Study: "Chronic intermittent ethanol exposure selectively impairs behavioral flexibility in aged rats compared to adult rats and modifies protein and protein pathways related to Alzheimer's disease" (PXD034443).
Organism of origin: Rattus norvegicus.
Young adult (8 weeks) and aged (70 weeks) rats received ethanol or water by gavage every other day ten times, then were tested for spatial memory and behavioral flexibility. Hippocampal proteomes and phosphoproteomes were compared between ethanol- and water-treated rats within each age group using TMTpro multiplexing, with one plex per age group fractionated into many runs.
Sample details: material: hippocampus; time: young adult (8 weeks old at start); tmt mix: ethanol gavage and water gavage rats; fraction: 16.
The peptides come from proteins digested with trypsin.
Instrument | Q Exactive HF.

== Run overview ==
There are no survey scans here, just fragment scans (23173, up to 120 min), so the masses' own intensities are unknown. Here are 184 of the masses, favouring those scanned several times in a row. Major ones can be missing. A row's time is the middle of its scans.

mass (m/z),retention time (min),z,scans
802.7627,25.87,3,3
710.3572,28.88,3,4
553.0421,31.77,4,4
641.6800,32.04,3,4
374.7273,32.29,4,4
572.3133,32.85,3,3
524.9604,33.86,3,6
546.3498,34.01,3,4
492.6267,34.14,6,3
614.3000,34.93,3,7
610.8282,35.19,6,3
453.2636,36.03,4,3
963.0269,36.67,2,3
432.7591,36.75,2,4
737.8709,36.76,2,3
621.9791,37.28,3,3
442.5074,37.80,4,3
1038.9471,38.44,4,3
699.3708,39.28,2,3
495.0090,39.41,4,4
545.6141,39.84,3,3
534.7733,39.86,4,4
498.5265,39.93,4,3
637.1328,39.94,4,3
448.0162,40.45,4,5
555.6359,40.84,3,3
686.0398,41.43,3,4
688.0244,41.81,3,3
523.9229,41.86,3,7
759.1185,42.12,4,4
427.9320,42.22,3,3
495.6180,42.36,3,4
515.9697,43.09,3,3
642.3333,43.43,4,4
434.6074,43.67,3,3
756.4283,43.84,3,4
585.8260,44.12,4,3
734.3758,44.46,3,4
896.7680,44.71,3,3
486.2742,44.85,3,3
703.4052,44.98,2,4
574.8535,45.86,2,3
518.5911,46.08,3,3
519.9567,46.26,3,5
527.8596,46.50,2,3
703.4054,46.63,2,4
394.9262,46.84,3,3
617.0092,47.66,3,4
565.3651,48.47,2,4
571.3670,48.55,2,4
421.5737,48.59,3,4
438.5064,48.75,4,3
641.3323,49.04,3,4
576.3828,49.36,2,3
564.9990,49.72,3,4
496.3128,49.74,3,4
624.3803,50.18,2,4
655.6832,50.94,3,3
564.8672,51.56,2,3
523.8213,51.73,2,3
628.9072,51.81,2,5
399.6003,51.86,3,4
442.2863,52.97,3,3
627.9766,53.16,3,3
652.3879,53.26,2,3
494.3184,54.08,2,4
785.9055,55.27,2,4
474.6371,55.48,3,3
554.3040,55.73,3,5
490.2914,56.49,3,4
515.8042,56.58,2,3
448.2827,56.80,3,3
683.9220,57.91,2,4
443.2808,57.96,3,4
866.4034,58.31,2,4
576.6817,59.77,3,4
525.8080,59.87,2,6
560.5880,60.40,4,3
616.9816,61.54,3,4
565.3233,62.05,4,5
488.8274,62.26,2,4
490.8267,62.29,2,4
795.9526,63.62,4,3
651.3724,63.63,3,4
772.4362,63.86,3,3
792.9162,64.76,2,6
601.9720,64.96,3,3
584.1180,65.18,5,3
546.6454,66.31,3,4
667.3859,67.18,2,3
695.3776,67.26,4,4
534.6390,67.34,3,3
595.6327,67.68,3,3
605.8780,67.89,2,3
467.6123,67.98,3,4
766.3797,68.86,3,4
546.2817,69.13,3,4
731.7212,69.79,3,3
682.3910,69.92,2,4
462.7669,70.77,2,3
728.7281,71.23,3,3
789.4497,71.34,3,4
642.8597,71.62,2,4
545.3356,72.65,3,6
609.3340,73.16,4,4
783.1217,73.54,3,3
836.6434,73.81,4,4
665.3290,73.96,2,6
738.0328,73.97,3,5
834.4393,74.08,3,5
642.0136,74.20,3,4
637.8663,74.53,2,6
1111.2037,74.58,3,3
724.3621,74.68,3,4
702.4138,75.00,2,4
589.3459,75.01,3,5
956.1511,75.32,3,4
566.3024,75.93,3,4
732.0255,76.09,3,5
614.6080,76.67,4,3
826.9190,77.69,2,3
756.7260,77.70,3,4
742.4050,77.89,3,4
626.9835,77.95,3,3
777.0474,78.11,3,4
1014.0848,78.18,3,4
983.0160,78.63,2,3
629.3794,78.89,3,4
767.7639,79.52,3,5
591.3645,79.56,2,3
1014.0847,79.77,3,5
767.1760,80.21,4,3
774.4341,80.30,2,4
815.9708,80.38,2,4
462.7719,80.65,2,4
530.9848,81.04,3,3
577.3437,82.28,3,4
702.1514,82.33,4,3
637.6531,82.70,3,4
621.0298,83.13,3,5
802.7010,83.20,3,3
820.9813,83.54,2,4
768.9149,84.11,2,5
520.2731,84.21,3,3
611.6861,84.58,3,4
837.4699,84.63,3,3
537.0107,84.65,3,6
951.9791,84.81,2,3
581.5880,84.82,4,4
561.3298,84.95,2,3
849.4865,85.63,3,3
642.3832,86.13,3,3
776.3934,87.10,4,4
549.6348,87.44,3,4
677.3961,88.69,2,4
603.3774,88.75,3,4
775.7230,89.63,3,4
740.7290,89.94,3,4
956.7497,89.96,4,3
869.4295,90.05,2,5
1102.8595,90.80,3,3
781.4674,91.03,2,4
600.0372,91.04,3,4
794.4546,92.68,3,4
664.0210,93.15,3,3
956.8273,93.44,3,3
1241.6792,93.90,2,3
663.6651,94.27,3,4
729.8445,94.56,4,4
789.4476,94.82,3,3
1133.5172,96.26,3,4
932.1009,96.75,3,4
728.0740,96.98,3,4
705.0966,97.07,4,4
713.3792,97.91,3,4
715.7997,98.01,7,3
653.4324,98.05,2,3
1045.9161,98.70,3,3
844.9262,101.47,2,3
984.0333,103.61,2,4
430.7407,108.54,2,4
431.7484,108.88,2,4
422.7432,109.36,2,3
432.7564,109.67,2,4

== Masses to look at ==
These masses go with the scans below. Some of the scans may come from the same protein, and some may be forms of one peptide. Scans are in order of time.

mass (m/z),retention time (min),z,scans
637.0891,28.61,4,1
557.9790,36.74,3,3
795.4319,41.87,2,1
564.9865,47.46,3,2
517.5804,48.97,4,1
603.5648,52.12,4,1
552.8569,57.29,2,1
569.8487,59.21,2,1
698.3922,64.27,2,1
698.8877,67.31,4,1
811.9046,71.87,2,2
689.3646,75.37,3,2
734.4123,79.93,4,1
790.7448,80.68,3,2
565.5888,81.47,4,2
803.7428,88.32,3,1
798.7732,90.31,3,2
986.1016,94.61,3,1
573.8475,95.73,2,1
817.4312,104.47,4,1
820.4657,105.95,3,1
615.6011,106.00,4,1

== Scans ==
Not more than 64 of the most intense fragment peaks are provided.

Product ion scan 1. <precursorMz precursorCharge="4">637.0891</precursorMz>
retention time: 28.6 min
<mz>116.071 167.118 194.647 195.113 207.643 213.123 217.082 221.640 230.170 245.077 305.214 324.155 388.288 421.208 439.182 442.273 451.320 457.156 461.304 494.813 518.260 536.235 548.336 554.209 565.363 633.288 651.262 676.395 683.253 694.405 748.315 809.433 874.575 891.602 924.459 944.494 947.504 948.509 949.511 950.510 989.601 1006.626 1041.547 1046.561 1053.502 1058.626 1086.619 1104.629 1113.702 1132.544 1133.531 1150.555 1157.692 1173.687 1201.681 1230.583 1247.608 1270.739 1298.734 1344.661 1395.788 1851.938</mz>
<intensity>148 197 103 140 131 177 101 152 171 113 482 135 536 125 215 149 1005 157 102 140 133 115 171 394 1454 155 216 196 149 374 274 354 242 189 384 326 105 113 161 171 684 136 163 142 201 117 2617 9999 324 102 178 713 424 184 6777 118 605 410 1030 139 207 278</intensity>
Peptide call: [+304.2071]-HK[+304.2071]DDPPPPEDDENK[+304.2071], probability 0.99
Fragment assignments: y1 451.320; y2 565.363; y3 694.405; y4 809.433; y5 924.459; y6 1053.502; y7 1150.555; y8 1247.608; y9 1344.661; b1 442.273; b1++ 221.640; b2 874.575; b3 989.601; b4 1104.629; b5 1201.681; b6 1298.734; b7 1395.788; b11 1851.938; y2-NH3 548.336; y3-H2O 676.395; y7-H2O 1132.544; y7-NH3 1133.531; y8-NH3 1230.583; b4-H2O 1086.619; a5 1173.687; a6 1270.739; internal-PP-CO 167.118; internal-PP 195.113; internal-ED-CO 217.082; internal-ED 245.077; internal-PPE 324.155; internal-PPPE 421.208; internal-PPED 439.182; internal-PEDD 457.156; internal-PPPPE 518.260; internal-PPPED 536.235; internal-PPEDD 554.209; internal-PPPPED 633.288; internal-PPPEDD 651.262; internal-PPEDDE 683.253; tag ion 305.214

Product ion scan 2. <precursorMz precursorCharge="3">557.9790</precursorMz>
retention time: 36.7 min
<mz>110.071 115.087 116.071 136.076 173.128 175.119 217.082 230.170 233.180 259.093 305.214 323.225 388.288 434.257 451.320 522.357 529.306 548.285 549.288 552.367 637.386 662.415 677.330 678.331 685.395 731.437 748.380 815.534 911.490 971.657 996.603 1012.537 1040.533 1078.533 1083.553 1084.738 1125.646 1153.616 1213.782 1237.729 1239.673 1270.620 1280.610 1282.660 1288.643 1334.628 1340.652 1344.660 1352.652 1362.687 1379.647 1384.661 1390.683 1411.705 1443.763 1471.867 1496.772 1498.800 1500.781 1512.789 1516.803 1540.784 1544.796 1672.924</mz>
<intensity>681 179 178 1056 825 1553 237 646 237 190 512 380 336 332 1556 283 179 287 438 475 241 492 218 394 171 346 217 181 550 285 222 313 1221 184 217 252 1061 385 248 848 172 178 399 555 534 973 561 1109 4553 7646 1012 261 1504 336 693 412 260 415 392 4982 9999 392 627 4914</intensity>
Peptide call: [+304.2071]-EK[+304.2071]EELMER, probability 0.90
Fragment assignments: y1 175.119; y4 548.285; y5 677.330; b1 434.257; b5 1237.729; tag ion 305.214

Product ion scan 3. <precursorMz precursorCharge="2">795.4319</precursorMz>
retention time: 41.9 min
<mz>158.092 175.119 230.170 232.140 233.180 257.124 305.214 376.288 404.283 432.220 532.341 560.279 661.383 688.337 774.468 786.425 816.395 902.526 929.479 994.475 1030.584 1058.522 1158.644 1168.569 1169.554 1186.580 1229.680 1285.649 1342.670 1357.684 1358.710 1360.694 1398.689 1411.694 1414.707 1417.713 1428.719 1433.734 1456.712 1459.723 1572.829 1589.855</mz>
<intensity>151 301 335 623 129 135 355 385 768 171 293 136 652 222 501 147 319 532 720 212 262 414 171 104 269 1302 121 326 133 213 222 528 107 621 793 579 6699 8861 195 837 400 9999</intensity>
Peptide call: [+304.2071]-VQELQQQAEGR, probability 0.99
Fragment assignments: y1 175.119; y2 232.140; y4 432.220; y5 560.279; y6 688.337; y7 816.395; y8 929.479; y9 1058.522; y10 1186.580; b1 404.283; b2 532.341; b3 661.383; b4 774.468; b5 902.526; b6 1030.584; b7 1158.644; b8 1229.680; b9 1358.710; y1-NH3 158.092; y10-H2O 1168.569; y10-NH3 1169.554; a1 376.288; precursor-H2O++ 786.425; precursor 1589.855; tag ion 305.214

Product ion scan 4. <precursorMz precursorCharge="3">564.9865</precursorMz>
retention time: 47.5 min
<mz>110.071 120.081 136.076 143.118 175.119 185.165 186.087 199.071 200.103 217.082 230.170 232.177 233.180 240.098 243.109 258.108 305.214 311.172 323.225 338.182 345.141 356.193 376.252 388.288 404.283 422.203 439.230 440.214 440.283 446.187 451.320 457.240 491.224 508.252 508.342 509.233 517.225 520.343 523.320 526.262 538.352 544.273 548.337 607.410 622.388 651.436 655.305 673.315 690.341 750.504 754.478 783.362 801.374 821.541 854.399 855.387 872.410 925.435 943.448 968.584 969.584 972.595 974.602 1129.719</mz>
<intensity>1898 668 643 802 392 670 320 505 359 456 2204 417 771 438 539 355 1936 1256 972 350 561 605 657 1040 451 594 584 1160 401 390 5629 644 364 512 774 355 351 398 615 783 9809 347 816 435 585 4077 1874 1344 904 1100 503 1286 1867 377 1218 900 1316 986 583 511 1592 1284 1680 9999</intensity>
Peptide call: QGGITSEQAAVISK[+304.2071], probability 0.99
Fragment assignments: y1 451.320; y2 538.352; y3 651.436; y4 750.504; y5 821.541; b2 186.087; b3 243.109; b4 356.193; b5 457.240; b6 544.273; b7 673.315; b8 801.374; b9 872.410; b10 943.448; y2-H2O 520.343; b4-H2O 338.182; b5-H2O 439.230; b5-NH3 440.214; b6-H2O 526.262; b7-H2O 655.305; b8-H2O 783.362; b9-H2O 854.399; b9-NH3 855.387; b10-H2O 925.435; internal-SE-H2O 199.071; internal-QA 200.103; internal-SE 217.082; internal-EQ-H2O 240.098; internal-EQ 258.108; internal-SEQ 345.141; internal-TSEQ 446.187; tag ion 305.214

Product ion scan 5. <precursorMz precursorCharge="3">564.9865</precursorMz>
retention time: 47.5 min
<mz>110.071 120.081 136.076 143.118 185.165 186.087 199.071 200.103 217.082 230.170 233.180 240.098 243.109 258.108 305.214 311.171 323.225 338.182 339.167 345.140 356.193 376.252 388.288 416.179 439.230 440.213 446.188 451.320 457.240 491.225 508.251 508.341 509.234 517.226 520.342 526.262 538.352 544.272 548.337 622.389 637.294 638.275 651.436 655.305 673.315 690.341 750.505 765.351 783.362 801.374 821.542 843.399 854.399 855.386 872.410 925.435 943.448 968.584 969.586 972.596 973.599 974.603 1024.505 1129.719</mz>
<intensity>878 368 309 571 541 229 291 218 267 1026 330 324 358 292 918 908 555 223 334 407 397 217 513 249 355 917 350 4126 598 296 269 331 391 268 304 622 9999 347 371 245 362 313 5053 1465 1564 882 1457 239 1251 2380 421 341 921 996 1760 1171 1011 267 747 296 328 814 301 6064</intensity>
The same precursor as scan 4 and at about the same time. The peaks in common include scan 4's b8, b9, b10, y1, y2, y3, y4 and y5.
Peptide call: QGGITSEQAAVISK[+304.2071], probability 0.99
Fragment assignments: y1 451.320; y2 538.352; y3 651.436; y4 750.505; y5 821.542; b2 186.087; b3 243.109; b4 356.193; b5 457.240; b6 544.272; b7 673.315; b8 801.374; b9 872.410; b10 943.448; y2-H2O 520.342; b4-H2O 338.182; b4-NH3 339.167; b5-H2O 439.230; b5-NH3 440.213; b6-H2O 526.262; b7-H2O 655.305; b8-H2O 783.362; b9-H2O 854.399; b9-NH3 855.386; b10-H2O 925.435; b11-H2O 1024.505; internal-SE-H2O 199.071; internal-QA 200.103; internal-SE 217.082; internal-EQ-H2O 240.098; internal-EQ 258.108; internal-SEQ 345.140; internal-SEQA 416.179; internal-TSEQ 446.188; tag ion 305.214

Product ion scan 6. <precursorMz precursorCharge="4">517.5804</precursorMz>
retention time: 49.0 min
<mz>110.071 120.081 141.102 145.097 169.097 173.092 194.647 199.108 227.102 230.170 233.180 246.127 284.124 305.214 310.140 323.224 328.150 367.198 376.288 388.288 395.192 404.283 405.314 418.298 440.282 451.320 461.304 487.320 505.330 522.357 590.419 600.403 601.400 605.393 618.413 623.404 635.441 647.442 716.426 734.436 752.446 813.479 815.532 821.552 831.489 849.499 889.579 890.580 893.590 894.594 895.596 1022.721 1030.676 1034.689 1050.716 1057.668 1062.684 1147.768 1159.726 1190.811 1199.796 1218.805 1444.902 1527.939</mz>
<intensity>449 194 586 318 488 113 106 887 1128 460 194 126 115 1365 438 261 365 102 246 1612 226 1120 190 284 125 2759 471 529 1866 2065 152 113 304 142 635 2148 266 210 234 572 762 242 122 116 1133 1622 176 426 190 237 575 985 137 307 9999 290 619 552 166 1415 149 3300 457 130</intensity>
Peptide call: [+304.2071]-VTIK[+304.2071]PAPETAK[+304.2071], probability 0.99
Fragment assignments: y1 451.320; y2 522.357; y3 623.404; y4 752.446; y5 849.499; b1 404.283; b2 505.330; b3 618.413; b4 1050.716; b5 1147.768; b6 1218.805; b8 1444.902; y3-H2O 605.393; y4-H2O 734.436; y5-H2O 831.489; b2-H2O 487.320; b3-H2O 600.403; b9-H2O 1527.939; a1 376.288; a3 590.419; a4 1022.721; a6 1190.811; internal-PA-CO 141.102; internal-TA-CO 145.097; internal-PA 169.097; internal-TA 173.092; internal-PE-CO 199.108; internal-PE 227.102; internal-PET-H2O 310.140; internal-PET 328.150; internal-PAPE 395.192; internal-K[+304.2071]PA 601.400; internal-TIK[+304.2071] 647.442; tag ion 305.214

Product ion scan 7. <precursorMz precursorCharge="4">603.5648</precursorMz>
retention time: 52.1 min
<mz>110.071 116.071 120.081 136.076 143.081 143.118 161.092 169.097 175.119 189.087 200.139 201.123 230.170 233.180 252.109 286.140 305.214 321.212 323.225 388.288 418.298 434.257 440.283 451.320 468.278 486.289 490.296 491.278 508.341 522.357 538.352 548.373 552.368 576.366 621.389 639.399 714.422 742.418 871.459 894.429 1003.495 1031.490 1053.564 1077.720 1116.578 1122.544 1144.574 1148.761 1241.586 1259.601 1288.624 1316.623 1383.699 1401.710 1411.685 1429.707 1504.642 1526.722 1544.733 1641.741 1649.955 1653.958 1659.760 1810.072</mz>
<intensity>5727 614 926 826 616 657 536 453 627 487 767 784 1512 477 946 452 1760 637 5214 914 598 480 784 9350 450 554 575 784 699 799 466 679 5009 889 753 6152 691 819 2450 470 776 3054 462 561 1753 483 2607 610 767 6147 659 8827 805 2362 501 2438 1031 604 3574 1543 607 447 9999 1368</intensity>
Peptide call: [+304.2071]-HNSVEC[+57.0215]LDGLDDISTK[+304.2071], probability 0.99
Fragment assignments: y1 451.320; y2 552.368; y3 639.399; y5++ 434.257; b4 742.418; b5 871.459; b6 1031.490; b7 1144.574; b8 1259.601; b9 1316.623; b10 1429.707; b11 1544.733; b12 1659.760; y3-H2O 621.389; b8-H2O 1241.586; b10-H2O 1411.685; b11-H2O 1526.722; b12-H2O 1641.741; a4 714.422; a6 1003.495; a7 1116.578; a9 1288.624; a10 1401.710; internal-ST-CO 161.092; internal-ST 189.087; internal-IS 201.123; internal-LDG 286.140; imm. H 110.071; tag ion 305.214

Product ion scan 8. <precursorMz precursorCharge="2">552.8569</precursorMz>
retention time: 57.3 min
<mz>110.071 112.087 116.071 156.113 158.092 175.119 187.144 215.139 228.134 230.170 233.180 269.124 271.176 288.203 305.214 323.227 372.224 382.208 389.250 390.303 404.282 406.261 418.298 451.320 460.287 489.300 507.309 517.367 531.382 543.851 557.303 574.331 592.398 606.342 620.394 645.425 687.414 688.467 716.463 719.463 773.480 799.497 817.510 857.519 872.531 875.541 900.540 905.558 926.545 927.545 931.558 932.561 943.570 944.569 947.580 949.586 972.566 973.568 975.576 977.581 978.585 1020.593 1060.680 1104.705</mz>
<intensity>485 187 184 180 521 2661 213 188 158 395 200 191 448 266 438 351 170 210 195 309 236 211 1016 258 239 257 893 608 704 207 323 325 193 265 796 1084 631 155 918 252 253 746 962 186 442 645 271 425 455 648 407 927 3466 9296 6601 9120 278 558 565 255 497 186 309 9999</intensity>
Peptide call: [+304.2071]-LINATLR, probability 0.90; or [+304.2071]-ILNATLR, probability 0.10
Mass alone cannot separate the I and L versions.
Fragment assignments for the leading candidate: y1 175.119; y2 288.203; y3 389.250; y4 460.287; y5 574.331; y6 687.414; b1 418.298; b2 531.382; b3 645.425; b4 716.463; b5 817.510; y1-NH3 158.092; y2-NH3 271.176; y3-NH3 372.224; y5-NH3 557.303; b5-H2O 799.497; a1 390.303; a4 688.467; precursor-H2O++ 543.851; precursor 1104.705; imm. R-NH3 112.087; tag ion 305.214

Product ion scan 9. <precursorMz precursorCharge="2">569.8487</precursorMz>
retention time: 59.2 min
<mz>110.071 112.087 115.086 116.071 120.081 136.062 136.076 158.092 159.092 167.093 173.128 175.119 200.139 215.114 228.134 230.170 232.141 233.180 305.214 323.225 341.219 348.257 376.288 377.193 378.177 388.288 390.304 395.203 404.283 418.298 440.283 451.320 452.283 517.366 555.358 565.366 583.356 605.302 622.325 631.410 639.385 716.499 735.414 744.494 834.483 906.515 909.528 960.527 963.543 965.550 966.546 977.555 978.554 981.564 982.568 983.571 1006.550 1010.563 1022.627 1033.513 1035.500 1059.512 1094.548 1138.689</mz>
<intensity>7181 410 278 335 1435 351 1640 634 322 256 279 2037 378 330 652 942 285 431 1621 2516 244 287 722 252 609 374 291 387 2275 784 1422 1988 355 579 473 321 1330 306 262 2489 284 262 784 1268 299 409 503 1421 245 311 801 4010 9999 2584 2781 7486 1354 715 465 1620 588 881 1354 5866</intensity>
Peptide call: [+304.2071]-VLNIYGR, probability 0.99
Fragment assignments: y1 175.119; y2 232.141; y3 395.203; y5 622.325; y6 735.414; b1 404.283; b2 517.366; b3 631.410; b4 744.494; y1-NH3 158.092; y2-NH3 215.114; y3-H2O 377.193; y3-NH3 378.177; y5-NH3 605.302; a1 376.288; a4 716.499; precursor 1138.689; imm. R-NH3 112.087; imm. Y 136.076; tag ion 305.214

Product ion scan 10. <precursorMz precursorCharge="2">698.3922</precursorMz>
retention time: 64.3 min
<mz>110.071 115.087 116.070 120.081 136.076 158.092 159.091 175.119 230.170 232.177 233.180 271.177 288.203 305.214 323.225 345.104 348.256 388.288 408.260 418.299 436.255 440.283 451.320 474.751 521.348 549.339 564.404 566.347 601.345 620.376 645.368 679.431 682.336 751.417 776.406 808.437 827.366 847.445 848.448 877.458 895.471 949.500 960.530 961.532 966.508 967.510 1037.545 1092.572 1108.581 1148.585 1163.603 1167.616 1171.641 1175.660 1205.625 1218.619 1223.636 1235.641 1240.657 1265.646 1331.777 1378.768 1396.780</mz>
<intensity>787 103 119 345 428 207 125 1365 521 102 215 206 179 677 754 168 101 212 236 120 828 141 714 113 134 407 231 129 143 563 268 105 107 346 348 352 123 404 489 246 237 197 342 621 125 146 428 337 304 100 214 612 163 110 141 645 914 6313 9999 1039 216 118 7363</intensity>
Peptide call: [+304.2071]-MIAMGSAAALR, probability 0.99
Fragment assignments: y1 175.119; y2 288.203; y7 645.368; y8 776.406; y9 847.445; y10 960.530; b1 436.255; b2 549.339; b3 620.376; b4 751.417; b5 808.437; b6 895.471; b7 966.508; b8 1037.545; b9 1108.581; y1-NH3 158.092; y2-NH3 271.177; b6-H2O 877.458; a1 408.260; a2 521.348; tag ion 305.214; b7 M+1 967.510

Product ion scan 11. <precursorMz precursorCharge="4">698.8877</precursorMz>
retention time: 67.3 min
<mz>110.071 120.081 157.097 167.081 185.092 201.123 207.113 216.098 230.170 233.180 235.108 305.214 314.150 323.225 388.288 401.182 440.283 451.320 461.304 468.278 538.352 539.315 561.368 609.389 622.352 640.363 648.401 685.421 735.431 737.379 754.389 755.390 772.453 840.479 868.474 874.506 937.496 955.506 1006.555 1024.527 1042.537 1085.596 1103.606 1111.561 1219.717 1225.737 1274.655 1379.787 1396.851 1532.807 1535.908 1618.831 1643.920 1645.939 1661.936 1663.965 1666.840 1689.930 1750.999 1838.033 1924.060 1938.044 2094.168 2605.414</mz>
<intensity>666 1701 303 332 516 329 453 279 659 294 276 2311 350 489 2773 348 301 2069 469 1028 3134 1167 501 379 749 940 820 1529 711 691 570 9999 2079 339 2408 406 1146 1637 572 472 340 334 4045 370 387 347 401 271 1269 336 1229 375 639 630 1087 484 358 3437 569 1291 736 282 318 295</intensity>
Peptide call: [+304.2071]-YATDISSSQK[+304.2071]PSFSFSK[+304.2071], probability 0.99
Fragment assignments: y1 451.320; y2 538.352; y3 685.421; y4 772.453; y6 1006.555; y7 1103.606; y8 1535.908; y9 1663.965; y10 1750.999; y11 1838.033; b1 468.278; b2 539.315; b3 640.363; b4 755.390; b5 868.474; b6 955.506; b7 1042.537; b10 1689.930; y7-H2O 1085.596; b3-H2O 622.352; b4-H2O 737.379; b7-H2O 1024.527; b8-H2O 1111.561; a1 440.283; a5 840.479; a10 1661.936; internal-PS-CO 157.097; internal-PS-H2O 167.081; internal-PS 185.092; internal-IS 201.123; internal-SF-CO 207.113; internal-SQ 216.098; internal-SF 235.108; internal-QK[+304.2071] 561.368; internal-SQK[+304.2071] 648.401; internal-SSQK[+304.2071] 735.431; imm. F 120.081; tag ion 305.214

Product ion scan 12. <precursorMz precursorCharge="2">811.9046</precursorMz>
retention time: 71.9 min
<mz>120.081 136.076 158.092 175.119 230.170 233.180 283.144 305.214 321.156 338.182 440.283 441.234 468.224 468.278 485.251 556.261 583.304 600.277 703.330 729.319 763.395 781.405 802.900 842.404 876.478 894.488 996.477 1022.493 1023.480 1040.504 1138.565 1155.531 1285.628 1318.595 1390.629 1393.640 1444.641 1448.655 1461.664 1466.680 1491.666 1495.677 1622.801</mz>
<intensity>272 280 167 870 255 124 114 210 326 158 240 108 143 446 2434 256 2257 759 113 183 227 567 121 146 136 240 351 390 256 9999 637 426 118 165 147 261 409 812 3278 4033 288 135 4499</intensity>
Peptide call: [+304.2071]-YDPTIEDFYR, probability 0.99
Fragment assignments: y1 175.119; y2 338.182; y3 485.251; y4 600.277; y5 729.319; y6 842.404; y8 1040.504; y9 1155.531; b1 468.278; b2 583.304; b4 781.405; b5 894.488; b7 1138.565; b8 1285.628; y1-NH3 158.092; y2-NH3 321.156; y3-NH3 468.224; y8-H2O 1022.493; y8-NH3 1023.480; b4-H2O 763.395; b5-H2O 876.478; a1 440.283; precursor-H2O++ 802.900; precursor 1622.801; internal-PTIE 441.234; internal-PTIED 556.261; internal-PTIEDF 703.330; imm. F 120.081; imm. Y 136.076; tag ion 305.214

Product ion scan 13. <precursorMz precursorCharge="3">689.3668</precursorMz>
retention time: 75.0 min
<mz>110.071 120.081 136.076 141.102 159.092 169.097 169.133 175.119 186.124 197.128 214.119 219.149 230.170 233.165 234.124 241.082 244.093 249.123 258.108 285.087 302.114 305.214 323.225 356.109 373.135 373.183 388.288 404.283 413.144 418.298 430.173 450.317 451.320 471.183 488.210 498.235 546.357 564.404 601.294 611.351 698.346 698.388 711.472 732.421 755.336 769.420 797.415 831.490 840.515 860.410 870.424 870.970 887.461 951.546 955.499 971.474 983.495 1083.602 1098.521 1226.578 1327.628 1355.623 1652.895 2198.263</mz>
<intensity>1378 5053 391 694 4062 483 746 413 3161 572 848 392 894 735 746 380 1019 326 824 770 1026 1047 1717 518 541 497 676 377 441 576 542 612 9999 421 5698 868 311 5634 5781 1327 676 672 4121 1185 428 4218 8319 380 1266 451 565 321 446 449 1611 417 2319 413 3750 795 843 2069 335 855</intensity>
Peptide call: RTDDIPVWDQEFLK[+304.2071], probability 0.99
Fragment assignments: y1 451.320; y2 564.404; y3 711.472; y4 840.515; y6 1083.602; y13++ 955.499; b3 373.183; b4 488.210; b5 601.294; b6 698.346; b7 797.415; b8 983.495; b9 1098.521; b10 1226.578; b11 1355.623; y5-NH3 951.546; b4-NH3 471.183; a7 769.420; a11 1327.628; internal-PV-CO 169.133; internal-PV 197.128; internal-DQ 244.093; internal-QE 258.108; internal-WD 302.114; internal-DQE 373.135; internal-WDQ 430.173; internal-PVWD 498.235; internal-PVWDQE 755.336; imm. F 120.081; imm. W 159.092; tag ion 305.214

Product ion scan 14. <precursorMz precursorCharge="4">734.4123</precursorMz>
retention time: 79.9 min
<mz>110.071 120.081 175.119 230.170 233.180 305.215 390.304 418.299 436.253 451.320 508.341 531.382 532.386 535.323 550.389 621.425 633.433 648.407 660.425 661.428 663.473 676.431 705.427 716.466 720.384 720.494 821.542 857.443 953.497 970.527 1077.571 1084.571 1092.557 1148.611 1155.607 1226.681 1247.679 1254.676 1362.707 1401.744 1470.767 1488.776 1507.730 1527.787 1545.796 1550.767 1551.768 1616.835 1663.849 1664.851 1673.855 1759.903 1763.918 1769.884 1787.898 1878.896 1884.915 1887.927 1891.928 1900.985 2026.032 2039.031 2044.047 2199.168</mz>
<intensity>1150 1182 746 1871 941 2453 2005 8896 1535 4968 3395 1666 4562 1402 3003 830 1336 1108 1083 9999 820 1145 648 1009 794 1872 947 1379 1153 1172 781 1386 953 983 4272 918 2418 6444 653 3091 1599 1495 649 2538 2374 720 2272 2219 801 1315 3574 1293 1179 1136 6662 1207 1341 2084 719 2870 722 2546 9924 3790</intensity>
Peptide call: [+304.2071]-EQASHLGGAVFSGAGNIAAATGLVK[+304.2071], probability 0.99
Fragment assignments: y1 451.320; y2 550.389; y3 663.473; y4 720.494; y5 821.542; b4 720.384; b5 857.443; b6 970.527; b8 1084.571; b9 1155.607; b10 1254.676; b11 1401.744; b12 1488.776; b13 1545.796; b14 1616.835; b15 1673.855; b16 1787.898; b17 1900.985; b6-NH3 953.497; b12-H2O 1470.767; b13-H2O 1527.787; b16-H2O 1769.884; b19-NH3 2026.032; a10 1226.681; a16 1759.903; imm. H 110.071; imm. F 120.081; tag ion 305.215

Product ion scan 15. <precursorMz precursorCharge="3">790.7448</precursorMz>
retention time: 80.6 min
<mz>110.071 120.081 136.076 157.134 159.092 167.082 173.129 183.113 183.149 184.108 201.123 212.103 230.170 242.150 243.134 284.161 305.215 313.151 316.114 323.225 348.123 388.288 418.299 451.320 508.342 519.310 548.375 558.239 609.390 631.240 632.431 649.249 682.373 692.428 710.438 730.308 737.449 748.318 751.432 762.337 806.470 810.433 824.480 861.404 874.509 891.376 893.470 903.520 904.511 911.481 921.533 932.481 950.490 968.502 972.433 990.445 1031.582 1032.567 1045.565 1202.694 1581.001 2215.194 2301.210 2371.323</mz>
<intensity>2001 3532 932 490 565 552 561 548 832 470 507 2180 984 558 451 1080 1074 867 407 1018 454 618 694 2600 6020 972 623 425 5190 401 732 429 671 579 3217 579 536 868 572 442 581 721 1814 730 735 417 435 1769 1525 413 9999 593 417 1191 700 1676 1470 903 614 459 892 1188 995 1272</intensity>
Peptide call: VTTMDAELEFAIQPNTTGK[+304.2071], probability 0.99
Fragment assignments: y1 451.320; y2 508.342; y3 609.390; y4 710.438; y5 824.480; y6 921.533; b2 201.123; b7 748.318; b8 861.404; b9 990.445; y4-H2O 692.428; y5-H2O 806.470; y6-H2O 903.520; y6-NH3 904.511; y7-H2O 1031.582; y7-NH3 1032.567; b2-H2O 183.113; b3-H2O 284.161; b7-H2O 730.308; b9-H2O 972.433; a2 173.129; internal-PN-CO 184.108; internal-PN 212.103; internal-IQ 242.150; internal-EL 243.134; internal-PNT 313.151; internal-DAE 316.114; internal-TMD 348.123; imm. F 120.081; tag ion 305.215

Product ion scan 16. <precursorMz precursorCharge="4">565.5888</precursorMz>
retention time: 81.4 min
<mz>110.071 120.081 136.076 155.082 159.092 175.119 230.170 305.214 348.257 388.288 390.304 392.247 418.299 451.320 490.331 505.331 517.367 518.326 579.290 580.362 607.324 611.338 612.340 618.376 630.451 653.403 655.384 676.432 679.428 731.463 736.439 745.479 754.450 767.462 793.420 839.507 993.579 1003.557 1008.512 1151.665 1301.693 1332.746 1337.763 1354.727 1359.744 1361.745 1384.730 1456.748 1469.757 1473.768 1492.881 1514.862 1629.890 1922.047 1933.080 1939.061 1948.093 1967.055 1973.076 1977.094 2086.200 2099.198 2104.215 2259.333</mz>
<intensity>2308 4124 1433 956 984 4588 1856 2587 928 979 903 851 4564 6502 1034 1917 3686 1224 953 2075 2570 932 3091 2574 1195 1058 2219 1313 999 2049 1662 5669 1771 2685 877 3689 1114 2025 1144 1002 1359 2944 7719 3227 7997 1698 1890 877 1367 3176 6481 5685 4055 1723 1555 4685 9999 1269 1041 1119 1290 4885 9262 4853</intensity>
Peptide call: [+304.2071]-IVLRATDGELVSNTVVLR, probability 0.70
Fragment assignments: y1 175.119; y15 1629.890; b1 418.299; b2 517.367; b3 630.451; b11++ 736.439; y13-H2O 1384.730; a1 390.304; precursor 2259.333; tag ion 305.214

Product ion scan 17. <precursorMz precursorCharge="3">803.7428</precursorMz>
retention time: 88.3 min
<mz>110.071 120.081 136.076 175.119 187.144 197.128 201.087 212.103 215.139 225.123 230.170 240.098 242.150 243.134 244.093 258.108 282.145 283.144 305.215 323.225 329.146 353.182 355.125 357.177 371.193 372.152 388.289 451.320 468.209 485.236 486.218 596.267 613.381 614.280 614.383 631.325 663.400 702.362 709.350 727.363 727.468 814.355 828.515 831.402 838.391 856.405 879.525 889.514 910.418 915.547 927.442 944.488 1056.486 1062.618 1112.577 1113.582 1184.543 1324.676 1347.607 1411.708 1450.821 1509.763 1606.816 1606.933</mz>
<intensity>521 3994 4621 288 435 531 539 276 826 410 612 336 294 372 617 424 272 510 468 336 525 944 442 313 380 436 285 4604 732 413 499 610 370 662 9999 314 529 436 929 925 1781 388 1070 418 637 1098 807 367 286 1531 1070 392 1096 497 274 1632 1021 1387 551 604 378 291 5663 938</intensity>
Peptide call: ELQDQLEAEQYFSTLYK[+304.2071], probability 0.99
Fragment assignments: y1 451.320; y2 614.383; y3 727.468; y4 828.515; y5 915.547; y6 1062.618; b2 243.134; b3 371.193; b4 486.218; b5 614.280; b6 727.363; b7 856.405; b8 927.442; b9 1056.486; b10 1184.543; b11 1347.607; b2-H2O 225.123; b3-H2O 353.182; b4-H2O 468.209; b5-H2O 596.267; b6-H2O 709.350; b7-H2O 838.391; b8-NH3 910.418; a2 215.139; internal-EA 201.087; internal-EQ-H2O 240.098; internal-LQ 242.150; internal-QD 244.093; internal-EQ 258.108; internal-AEQ 329.146; internal-LQD 357.177; internal-QDQ 372.152; internal-LQDQ 485.236; imm. F 120.081; imm. Y 136.076; tag ion 305.215

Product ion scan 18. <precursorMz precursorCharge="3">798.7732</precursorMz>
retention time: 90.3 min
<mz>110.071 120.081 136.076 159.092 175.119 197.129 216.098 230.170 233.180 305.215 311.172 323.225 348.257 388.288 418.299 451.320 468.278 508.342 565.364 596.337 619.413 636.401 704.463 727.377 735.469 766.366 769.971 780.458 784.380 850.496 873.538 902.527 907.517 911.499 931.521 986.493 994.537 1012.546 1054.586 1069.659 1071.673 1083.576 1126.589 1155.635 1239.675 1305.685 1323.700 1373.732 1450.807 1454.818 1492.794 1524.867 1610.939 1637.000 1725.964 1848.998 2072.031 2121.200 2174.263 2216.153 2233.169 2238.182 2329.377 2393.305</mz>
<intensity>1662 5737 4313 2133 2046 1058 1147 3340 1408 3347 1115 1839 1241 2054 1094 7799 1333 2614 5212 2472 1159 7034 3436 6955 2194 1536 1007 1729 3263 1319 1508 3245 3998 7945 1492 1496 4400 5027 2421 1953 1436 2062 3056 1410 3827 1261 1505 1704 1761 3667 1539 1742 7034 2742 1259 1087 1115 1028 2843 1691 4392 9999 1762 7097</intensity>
Peptide call: [+304.2071]-YAGMALTNLTFGDVANK[+304.2071], probability 0.99
Fragment assignments: y1 451.320; y2 565.364; y3 636.401; y4 735.469; y5 850.496; y6 907.517; y7 1054.586; y8 1155.635; b1 468.278; b3 596.337; b4 727.377; b6 911.499; b7 1012.546; b8 1126.589; b9 1239.675; b7-H2O 994.537; b10-NH3 1323.700; internal-TN 216.098; imm. F 120.081; imm. Y 136.076; tag ion 305.215

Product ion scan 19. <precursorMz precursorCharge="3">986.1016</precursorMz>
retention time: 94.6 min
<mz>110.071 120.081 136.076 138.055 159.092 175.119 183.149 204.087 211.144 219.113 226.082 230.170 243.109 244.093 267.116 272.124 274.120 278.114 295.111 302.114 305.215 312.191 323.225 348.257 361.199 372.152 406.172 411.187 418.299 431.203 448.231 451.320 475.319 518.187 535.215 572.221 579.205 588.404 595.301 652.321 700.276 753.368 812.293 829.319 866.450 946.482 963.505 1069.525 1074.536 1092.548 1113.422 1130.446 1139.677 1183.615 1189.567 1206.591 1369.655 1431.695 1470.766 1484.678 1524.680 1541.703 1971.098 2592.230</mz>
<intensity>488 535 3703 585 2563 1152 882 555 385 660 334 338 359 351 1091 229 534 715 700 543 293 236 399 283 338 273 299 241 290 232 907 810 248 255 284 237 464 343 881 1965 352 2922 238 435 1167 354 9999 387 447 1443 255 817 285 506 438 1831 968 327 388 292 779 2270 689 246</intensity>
Peptide call: YMYNQESVDWVGDYNEPLTGFSWR, probability 0.99
Fragment assignments: y1 175.119; y2 361.199; y3 448.231; y4 595.301; y5 652.321; y6 753.368; y7 866.450; y8 963.505; y9 1092.548; y10 1206.591; y11 1369.655; y12 1484.678; y13 1541.703; b2 295.111; b4 572.221; b5 700.276; b6 829.319; b9 1130.446; y3-NH3 431.203; y8-NH3 946.482; y9-H2O 1074.536; y10-NH3 1189.567; y13-NH3 1524.680; b6-NH3 812.293; b9-NH3 1113.422; a2 267.116; internal-PL-CO 183.149; internal-PL 211.144; internal-NE-H2O 226.082; internal-NQ 243.109; internal-NE 244.093; internal-VGD 272.124; internal-SW 274.120; internal-YN 278.114; internal-DW 302.114; internal-PLT 312.191; internal-NQE 372.152; internal-YNQ 406.172; internal-YNQE 535.215; imm. F 120.081; imm. Y 136.076; imm. W 159.092

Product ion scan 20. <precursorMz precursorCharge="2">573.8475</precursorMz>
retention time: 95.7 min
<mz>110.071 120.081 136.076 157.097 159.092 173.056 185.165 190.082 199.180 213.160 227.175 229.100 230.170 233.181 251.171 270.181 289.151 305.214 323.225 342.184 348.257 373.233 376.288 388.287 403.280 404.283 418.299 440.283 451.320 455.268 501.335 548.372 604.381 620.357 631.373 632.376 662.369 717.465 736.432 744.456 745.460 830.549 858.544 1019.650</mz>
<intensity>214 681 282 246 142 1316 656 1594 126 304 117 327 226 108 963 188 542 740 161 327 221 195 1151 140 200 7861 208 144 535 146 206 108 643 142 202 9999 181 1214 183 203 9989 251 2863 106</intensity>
Peptide call: [+304.2071]-VPMILVGN, probability 0.99
Fragment assignments: y2 190.082; y3 289.151; b1 404.283; b2 501.335; b3 632.376; b4 745.460; b5 858.544; y2-NH3 173.056; a1 376.288; a3 604.381; a4 717.465; a5 830.549; internal-VG 157.097; internal-LV-CO 185.165; internal-IL-CO 199.180; internal-LV 213.160; internal-IL 227.175; internal-PM 229.100; internal-LVG 270.181; internal-PMI 342.184; internal-PMIL 455.268; tag ion 305.214

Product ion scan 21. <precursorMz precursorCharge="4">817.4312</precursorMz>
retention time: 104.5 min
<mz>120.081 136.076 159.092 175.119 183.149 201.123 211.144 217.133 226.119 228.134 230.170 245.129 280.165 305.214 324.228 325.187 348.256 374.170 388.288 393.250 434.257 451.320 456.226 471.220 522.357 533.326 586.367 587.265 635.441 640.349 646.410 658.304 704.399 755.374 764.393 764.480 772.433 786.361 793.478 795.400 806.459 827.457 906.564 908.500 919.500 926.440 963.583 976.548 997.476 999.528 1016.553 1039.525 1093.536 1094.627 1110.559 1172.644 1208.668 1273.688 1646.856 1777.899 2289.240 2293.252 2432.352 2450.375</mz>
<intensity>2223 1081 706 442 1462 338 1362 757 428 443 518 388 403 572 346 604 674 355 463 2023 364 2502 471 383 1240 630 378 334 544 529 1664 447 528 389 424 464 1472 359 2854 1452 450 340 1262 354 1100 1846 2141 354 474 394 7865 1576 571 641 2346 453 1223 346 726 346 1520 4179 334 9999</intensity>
Peptide call: [+304.2071]-EVLFLGMNPGPFGMAQTGVPFGEVNVVR, probability 0.99
Fragment assignments: y1 175.119; y5 586.367; y7 772.433; y8 919.500; y9 1016.553; y11 1172.644; y12 1273.688; b1 434.257; b2 533.326; b3 646.410; b4 793.478; b5 906.564; b6 963.583; b7 1094.627; b8 1208.668; y9-NH3 999.528; b13-NH3 1646.856; b14-NH3 1777.899; internal-PGPFG 456.226; internal-PGPFGM 587.265; imm. F 120.081; tag ion 305.214

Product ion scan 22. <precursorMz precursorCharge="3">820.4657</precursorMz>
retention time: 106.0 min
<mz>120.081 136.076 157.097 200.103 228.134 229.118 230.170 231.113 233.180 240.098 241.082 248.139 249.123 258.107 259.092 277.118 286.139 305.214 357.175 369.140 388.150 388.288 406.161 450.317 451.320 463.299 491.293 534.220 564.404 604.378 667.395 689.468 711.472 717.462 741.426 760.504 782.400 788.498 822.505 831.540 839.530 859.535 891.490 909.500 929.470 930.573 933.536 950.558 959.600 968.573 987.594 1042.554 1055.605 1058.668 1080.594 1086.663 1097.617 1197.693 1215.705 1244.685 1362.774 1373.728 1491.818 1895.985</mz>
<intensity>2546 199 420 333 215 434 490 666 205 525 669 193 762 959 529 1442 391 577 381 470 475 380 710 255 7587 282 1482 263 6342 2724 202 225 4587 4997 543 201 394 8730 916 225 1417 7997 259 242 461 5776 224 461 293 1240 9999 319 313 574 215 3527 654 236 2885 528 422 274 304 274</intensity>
Peptide call: [+304.2071]-WLLAAAGVEFEEQFLK[+304.2071], probability 0.99
Fragment assignments: y1 451.320; y2 564.404; y3 711.472; y4 839.530; y5 968.573; y6 1097.617; y7 1244.685; y8 1373.728; b1 491.293; b2 604.378; b3 717.462; b4 788.498; b5 859.535; b6 930.573; b7 987.594; b8 1086.663; b9 1215.705; b10 1362.774; b11 1491.818; b14 1895.985; y4-NH3 822.505; y5-H2O 950.558; y6-NH3 1080.594; b9-H2O 1197.693; a1 463.299; a3 689.468; a4 760.504; a5 831.540; a7 959.600; a8 1058.668; internal-GV 157.097; internal-AAG 200.103; internal-AGV 228.134; internal-VE 229.118; internal-EQ-H2O 240.098; internal-EE-H2O 241.082; internal-EF-CO 249.123; internal-EQ 258.107; internal-EE 259.092; internal-EF 277.118; internal-GVE 286.139; internal-AGVE 357.175; internal-EFE-H2O 388.150; internal-EFE 406.161; internal-FEEQ 534.220; imm. F 120.081; tag ion 305.214

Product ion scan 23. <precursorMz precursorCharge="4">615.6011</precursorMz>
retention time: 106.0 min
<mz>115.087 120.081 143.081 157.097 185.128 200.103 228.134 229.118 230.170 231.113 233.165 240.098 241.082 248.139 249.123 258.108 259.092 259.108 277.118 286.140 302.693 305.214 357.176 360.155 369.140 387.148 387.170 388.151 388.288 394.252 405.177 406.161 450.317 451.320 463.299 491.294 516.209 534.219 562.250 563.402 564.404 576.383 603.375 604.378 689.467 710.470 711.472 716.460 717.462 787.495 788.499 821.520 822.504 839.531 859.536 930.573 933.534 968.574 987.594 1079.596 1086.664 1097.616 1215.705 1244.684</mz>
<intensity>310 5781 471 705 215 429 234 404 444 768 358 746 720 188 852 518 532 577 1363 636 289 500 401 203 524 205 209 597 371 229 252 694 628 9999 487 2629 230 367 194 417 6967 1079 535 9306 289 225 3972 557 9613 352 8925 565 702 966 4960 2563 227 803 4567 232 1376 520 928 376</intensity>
Same neutral mass as scan 22, in a different charge state and at about the same time. Shared peaks include scan 22's b9, y1, y2, y3, y4, y5, y6 and y7.
Peptide call: [+304.2071]-WLLAAAGVEFEEQFLK[+304.2071], probability 0.99
Fragment assignments: y1 451.320; y2 564.404; y3 711.472; y4 839.531; y5 968.574; y6 1097.616; y7 1244.684; b1 491.294; b2 604.378; b3 717.462; b4 788.499; b5 859.536; b6 930.573; b7 987.594; b8 1086.664; b9 1215.705; y4-H2O 821.520; y4-NH3 822.504; y6-H2O 1079.596; a1 463.299; a2 576.383; a3 689.467; internal-AA-CO 115.087; internal-AA 143.081; internal-GV 157.097; internal-LA 185.128; internal-AAG 200.103; internal-AGV 228.134; internal-VE 229.118; internal-EQ-H2O 240.098; internal-EE-H2O 241.082; internal-EF-CO 249.123; internal-EQ 258.108; internal-EE 259.092; internal-EF-H2O 259.108; internal-EF 277.118; internal-GVE 286.140; internal-AGVE 357.176; internal-EEQ-H2O 369.140; internal-EEQ 387.148; internal-EFE-H2O 388.151; internal-EQF 405.177; internal-EFE 406.161; internal-FEEQ 534.219; imm. F 120.081; tag ion 305.214

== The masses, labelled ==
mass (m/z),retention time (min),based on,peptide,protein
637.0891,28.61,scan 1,[+304.2071]-HK[+304.2071]DDPPPPEDDENK[+304.2071],Skp1
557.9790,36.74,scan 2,[+304.2071]-EK[+304.2071]EELMER,a variant or close relative of Ezr
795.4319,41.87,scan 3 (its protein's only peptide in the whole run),[+304.2071]-VQELQQQAEGR,Sgsm2 (rests on one peptide)
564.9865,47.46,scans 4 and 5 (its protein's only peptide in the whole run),QGGITSEQAAVISK[+304.2071],COMM domain-containing protein 1 (A6JQ61) (rests on one peptide)
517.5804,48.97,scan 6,[+304.2071]-VTIK[+304.2071]PAPETAK[+304.2071],Complement C3 (A6KQR3)
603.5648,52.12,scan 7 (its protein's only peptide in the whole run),[+304.2071]-HNSVEC[+57.0215]LDGLDDISTK[+304.2071],Kcnj3 (rests on one peptide)
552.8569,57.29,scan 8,[+304.2071]-LINATLR,Mtmr9
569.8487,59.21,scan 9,[+304.2071]-VLNIYGR,Myo1d
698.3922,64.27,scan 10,[+304.2071]-MIAMGSAAALR,Apc
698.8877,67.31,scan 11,[+304.2071]-YATDISSSQK[+304.2071]PSFSFSK[+304.2071],Apc
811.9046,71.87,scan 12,[+304.2071]-YDPTIEDFYR,Rap2b
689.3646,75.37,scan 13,RTDDIPVWDQEFLK[+304.2071],Skp1
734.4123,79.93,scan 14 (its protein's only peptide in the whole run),[+304.2071]-EQASHLGGAVFSGAGNIAAATGLVK[+304.2071],Sncb (rests on one peptide)
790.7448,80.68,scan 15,VTTMDAELEFAIQPNTTGK[+304.2071],Ezr (or a close relative)
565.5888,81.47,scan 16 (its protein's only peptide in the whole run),[+304.2071]-IVLRATDGELVSNTVVLR (uncertain),"Cspg4b, if the peptide is right (rests on one peptide)"
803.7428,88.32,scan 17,ELQDQLEAEQYFSTLYK[+304.2071],Rock2 (or a close relative)
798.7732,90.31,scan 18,[+304.2071]-YAGMALTNLTFGDVANK[+304.2071],Apc
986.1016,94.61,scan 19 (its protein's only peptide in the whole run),YMYNQESVDWVGDYNEPLTGFSWR,Atl1 (rests on one peptide)
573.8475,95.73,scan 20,[+304.2071]-VPMILVGN,Rap2b (or a close relative)
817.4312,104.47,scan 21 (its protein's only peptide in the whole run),[+304.2071]-EVLFLGMNPGPFGMAQTGVPFGEVNVVR,Smug1 (rests on one peptide)
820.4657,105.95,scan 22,[+304.2071]-WLLAAAGVEFEEQFLK[+304.2071],Gsta3
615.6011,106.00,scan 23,[+304.2071]-WLLAAAGVEFEEQFLK[+304.2071],Gsta3

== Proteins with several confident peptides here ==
- Scans 1 and 13: 2 peptides of S-phase kinase-associated protein 1 (Skp1, Q6PEC4). These scans cover residues 65-78 and 81-94 of its 163 residues.
- Scans 2 and 15: 2 peptides of Ezrin (Ezr, P31977) or of its close relatives.
- Scans 10, 11 and 18: 3 peptides of Adenomatous polyposis coli protein (Apc, P70478). These scans cover residues 498-514, 715-725 and 1181-1197 of its 2842 residues.
- Scans 12 and 20: 2 peptides of Ras-related protein Rap-2b (Rap2b, P61227). These scans cover residues 32-41 and 109-116 of its 183 residues. 1 of the peptides could also come from a close relative.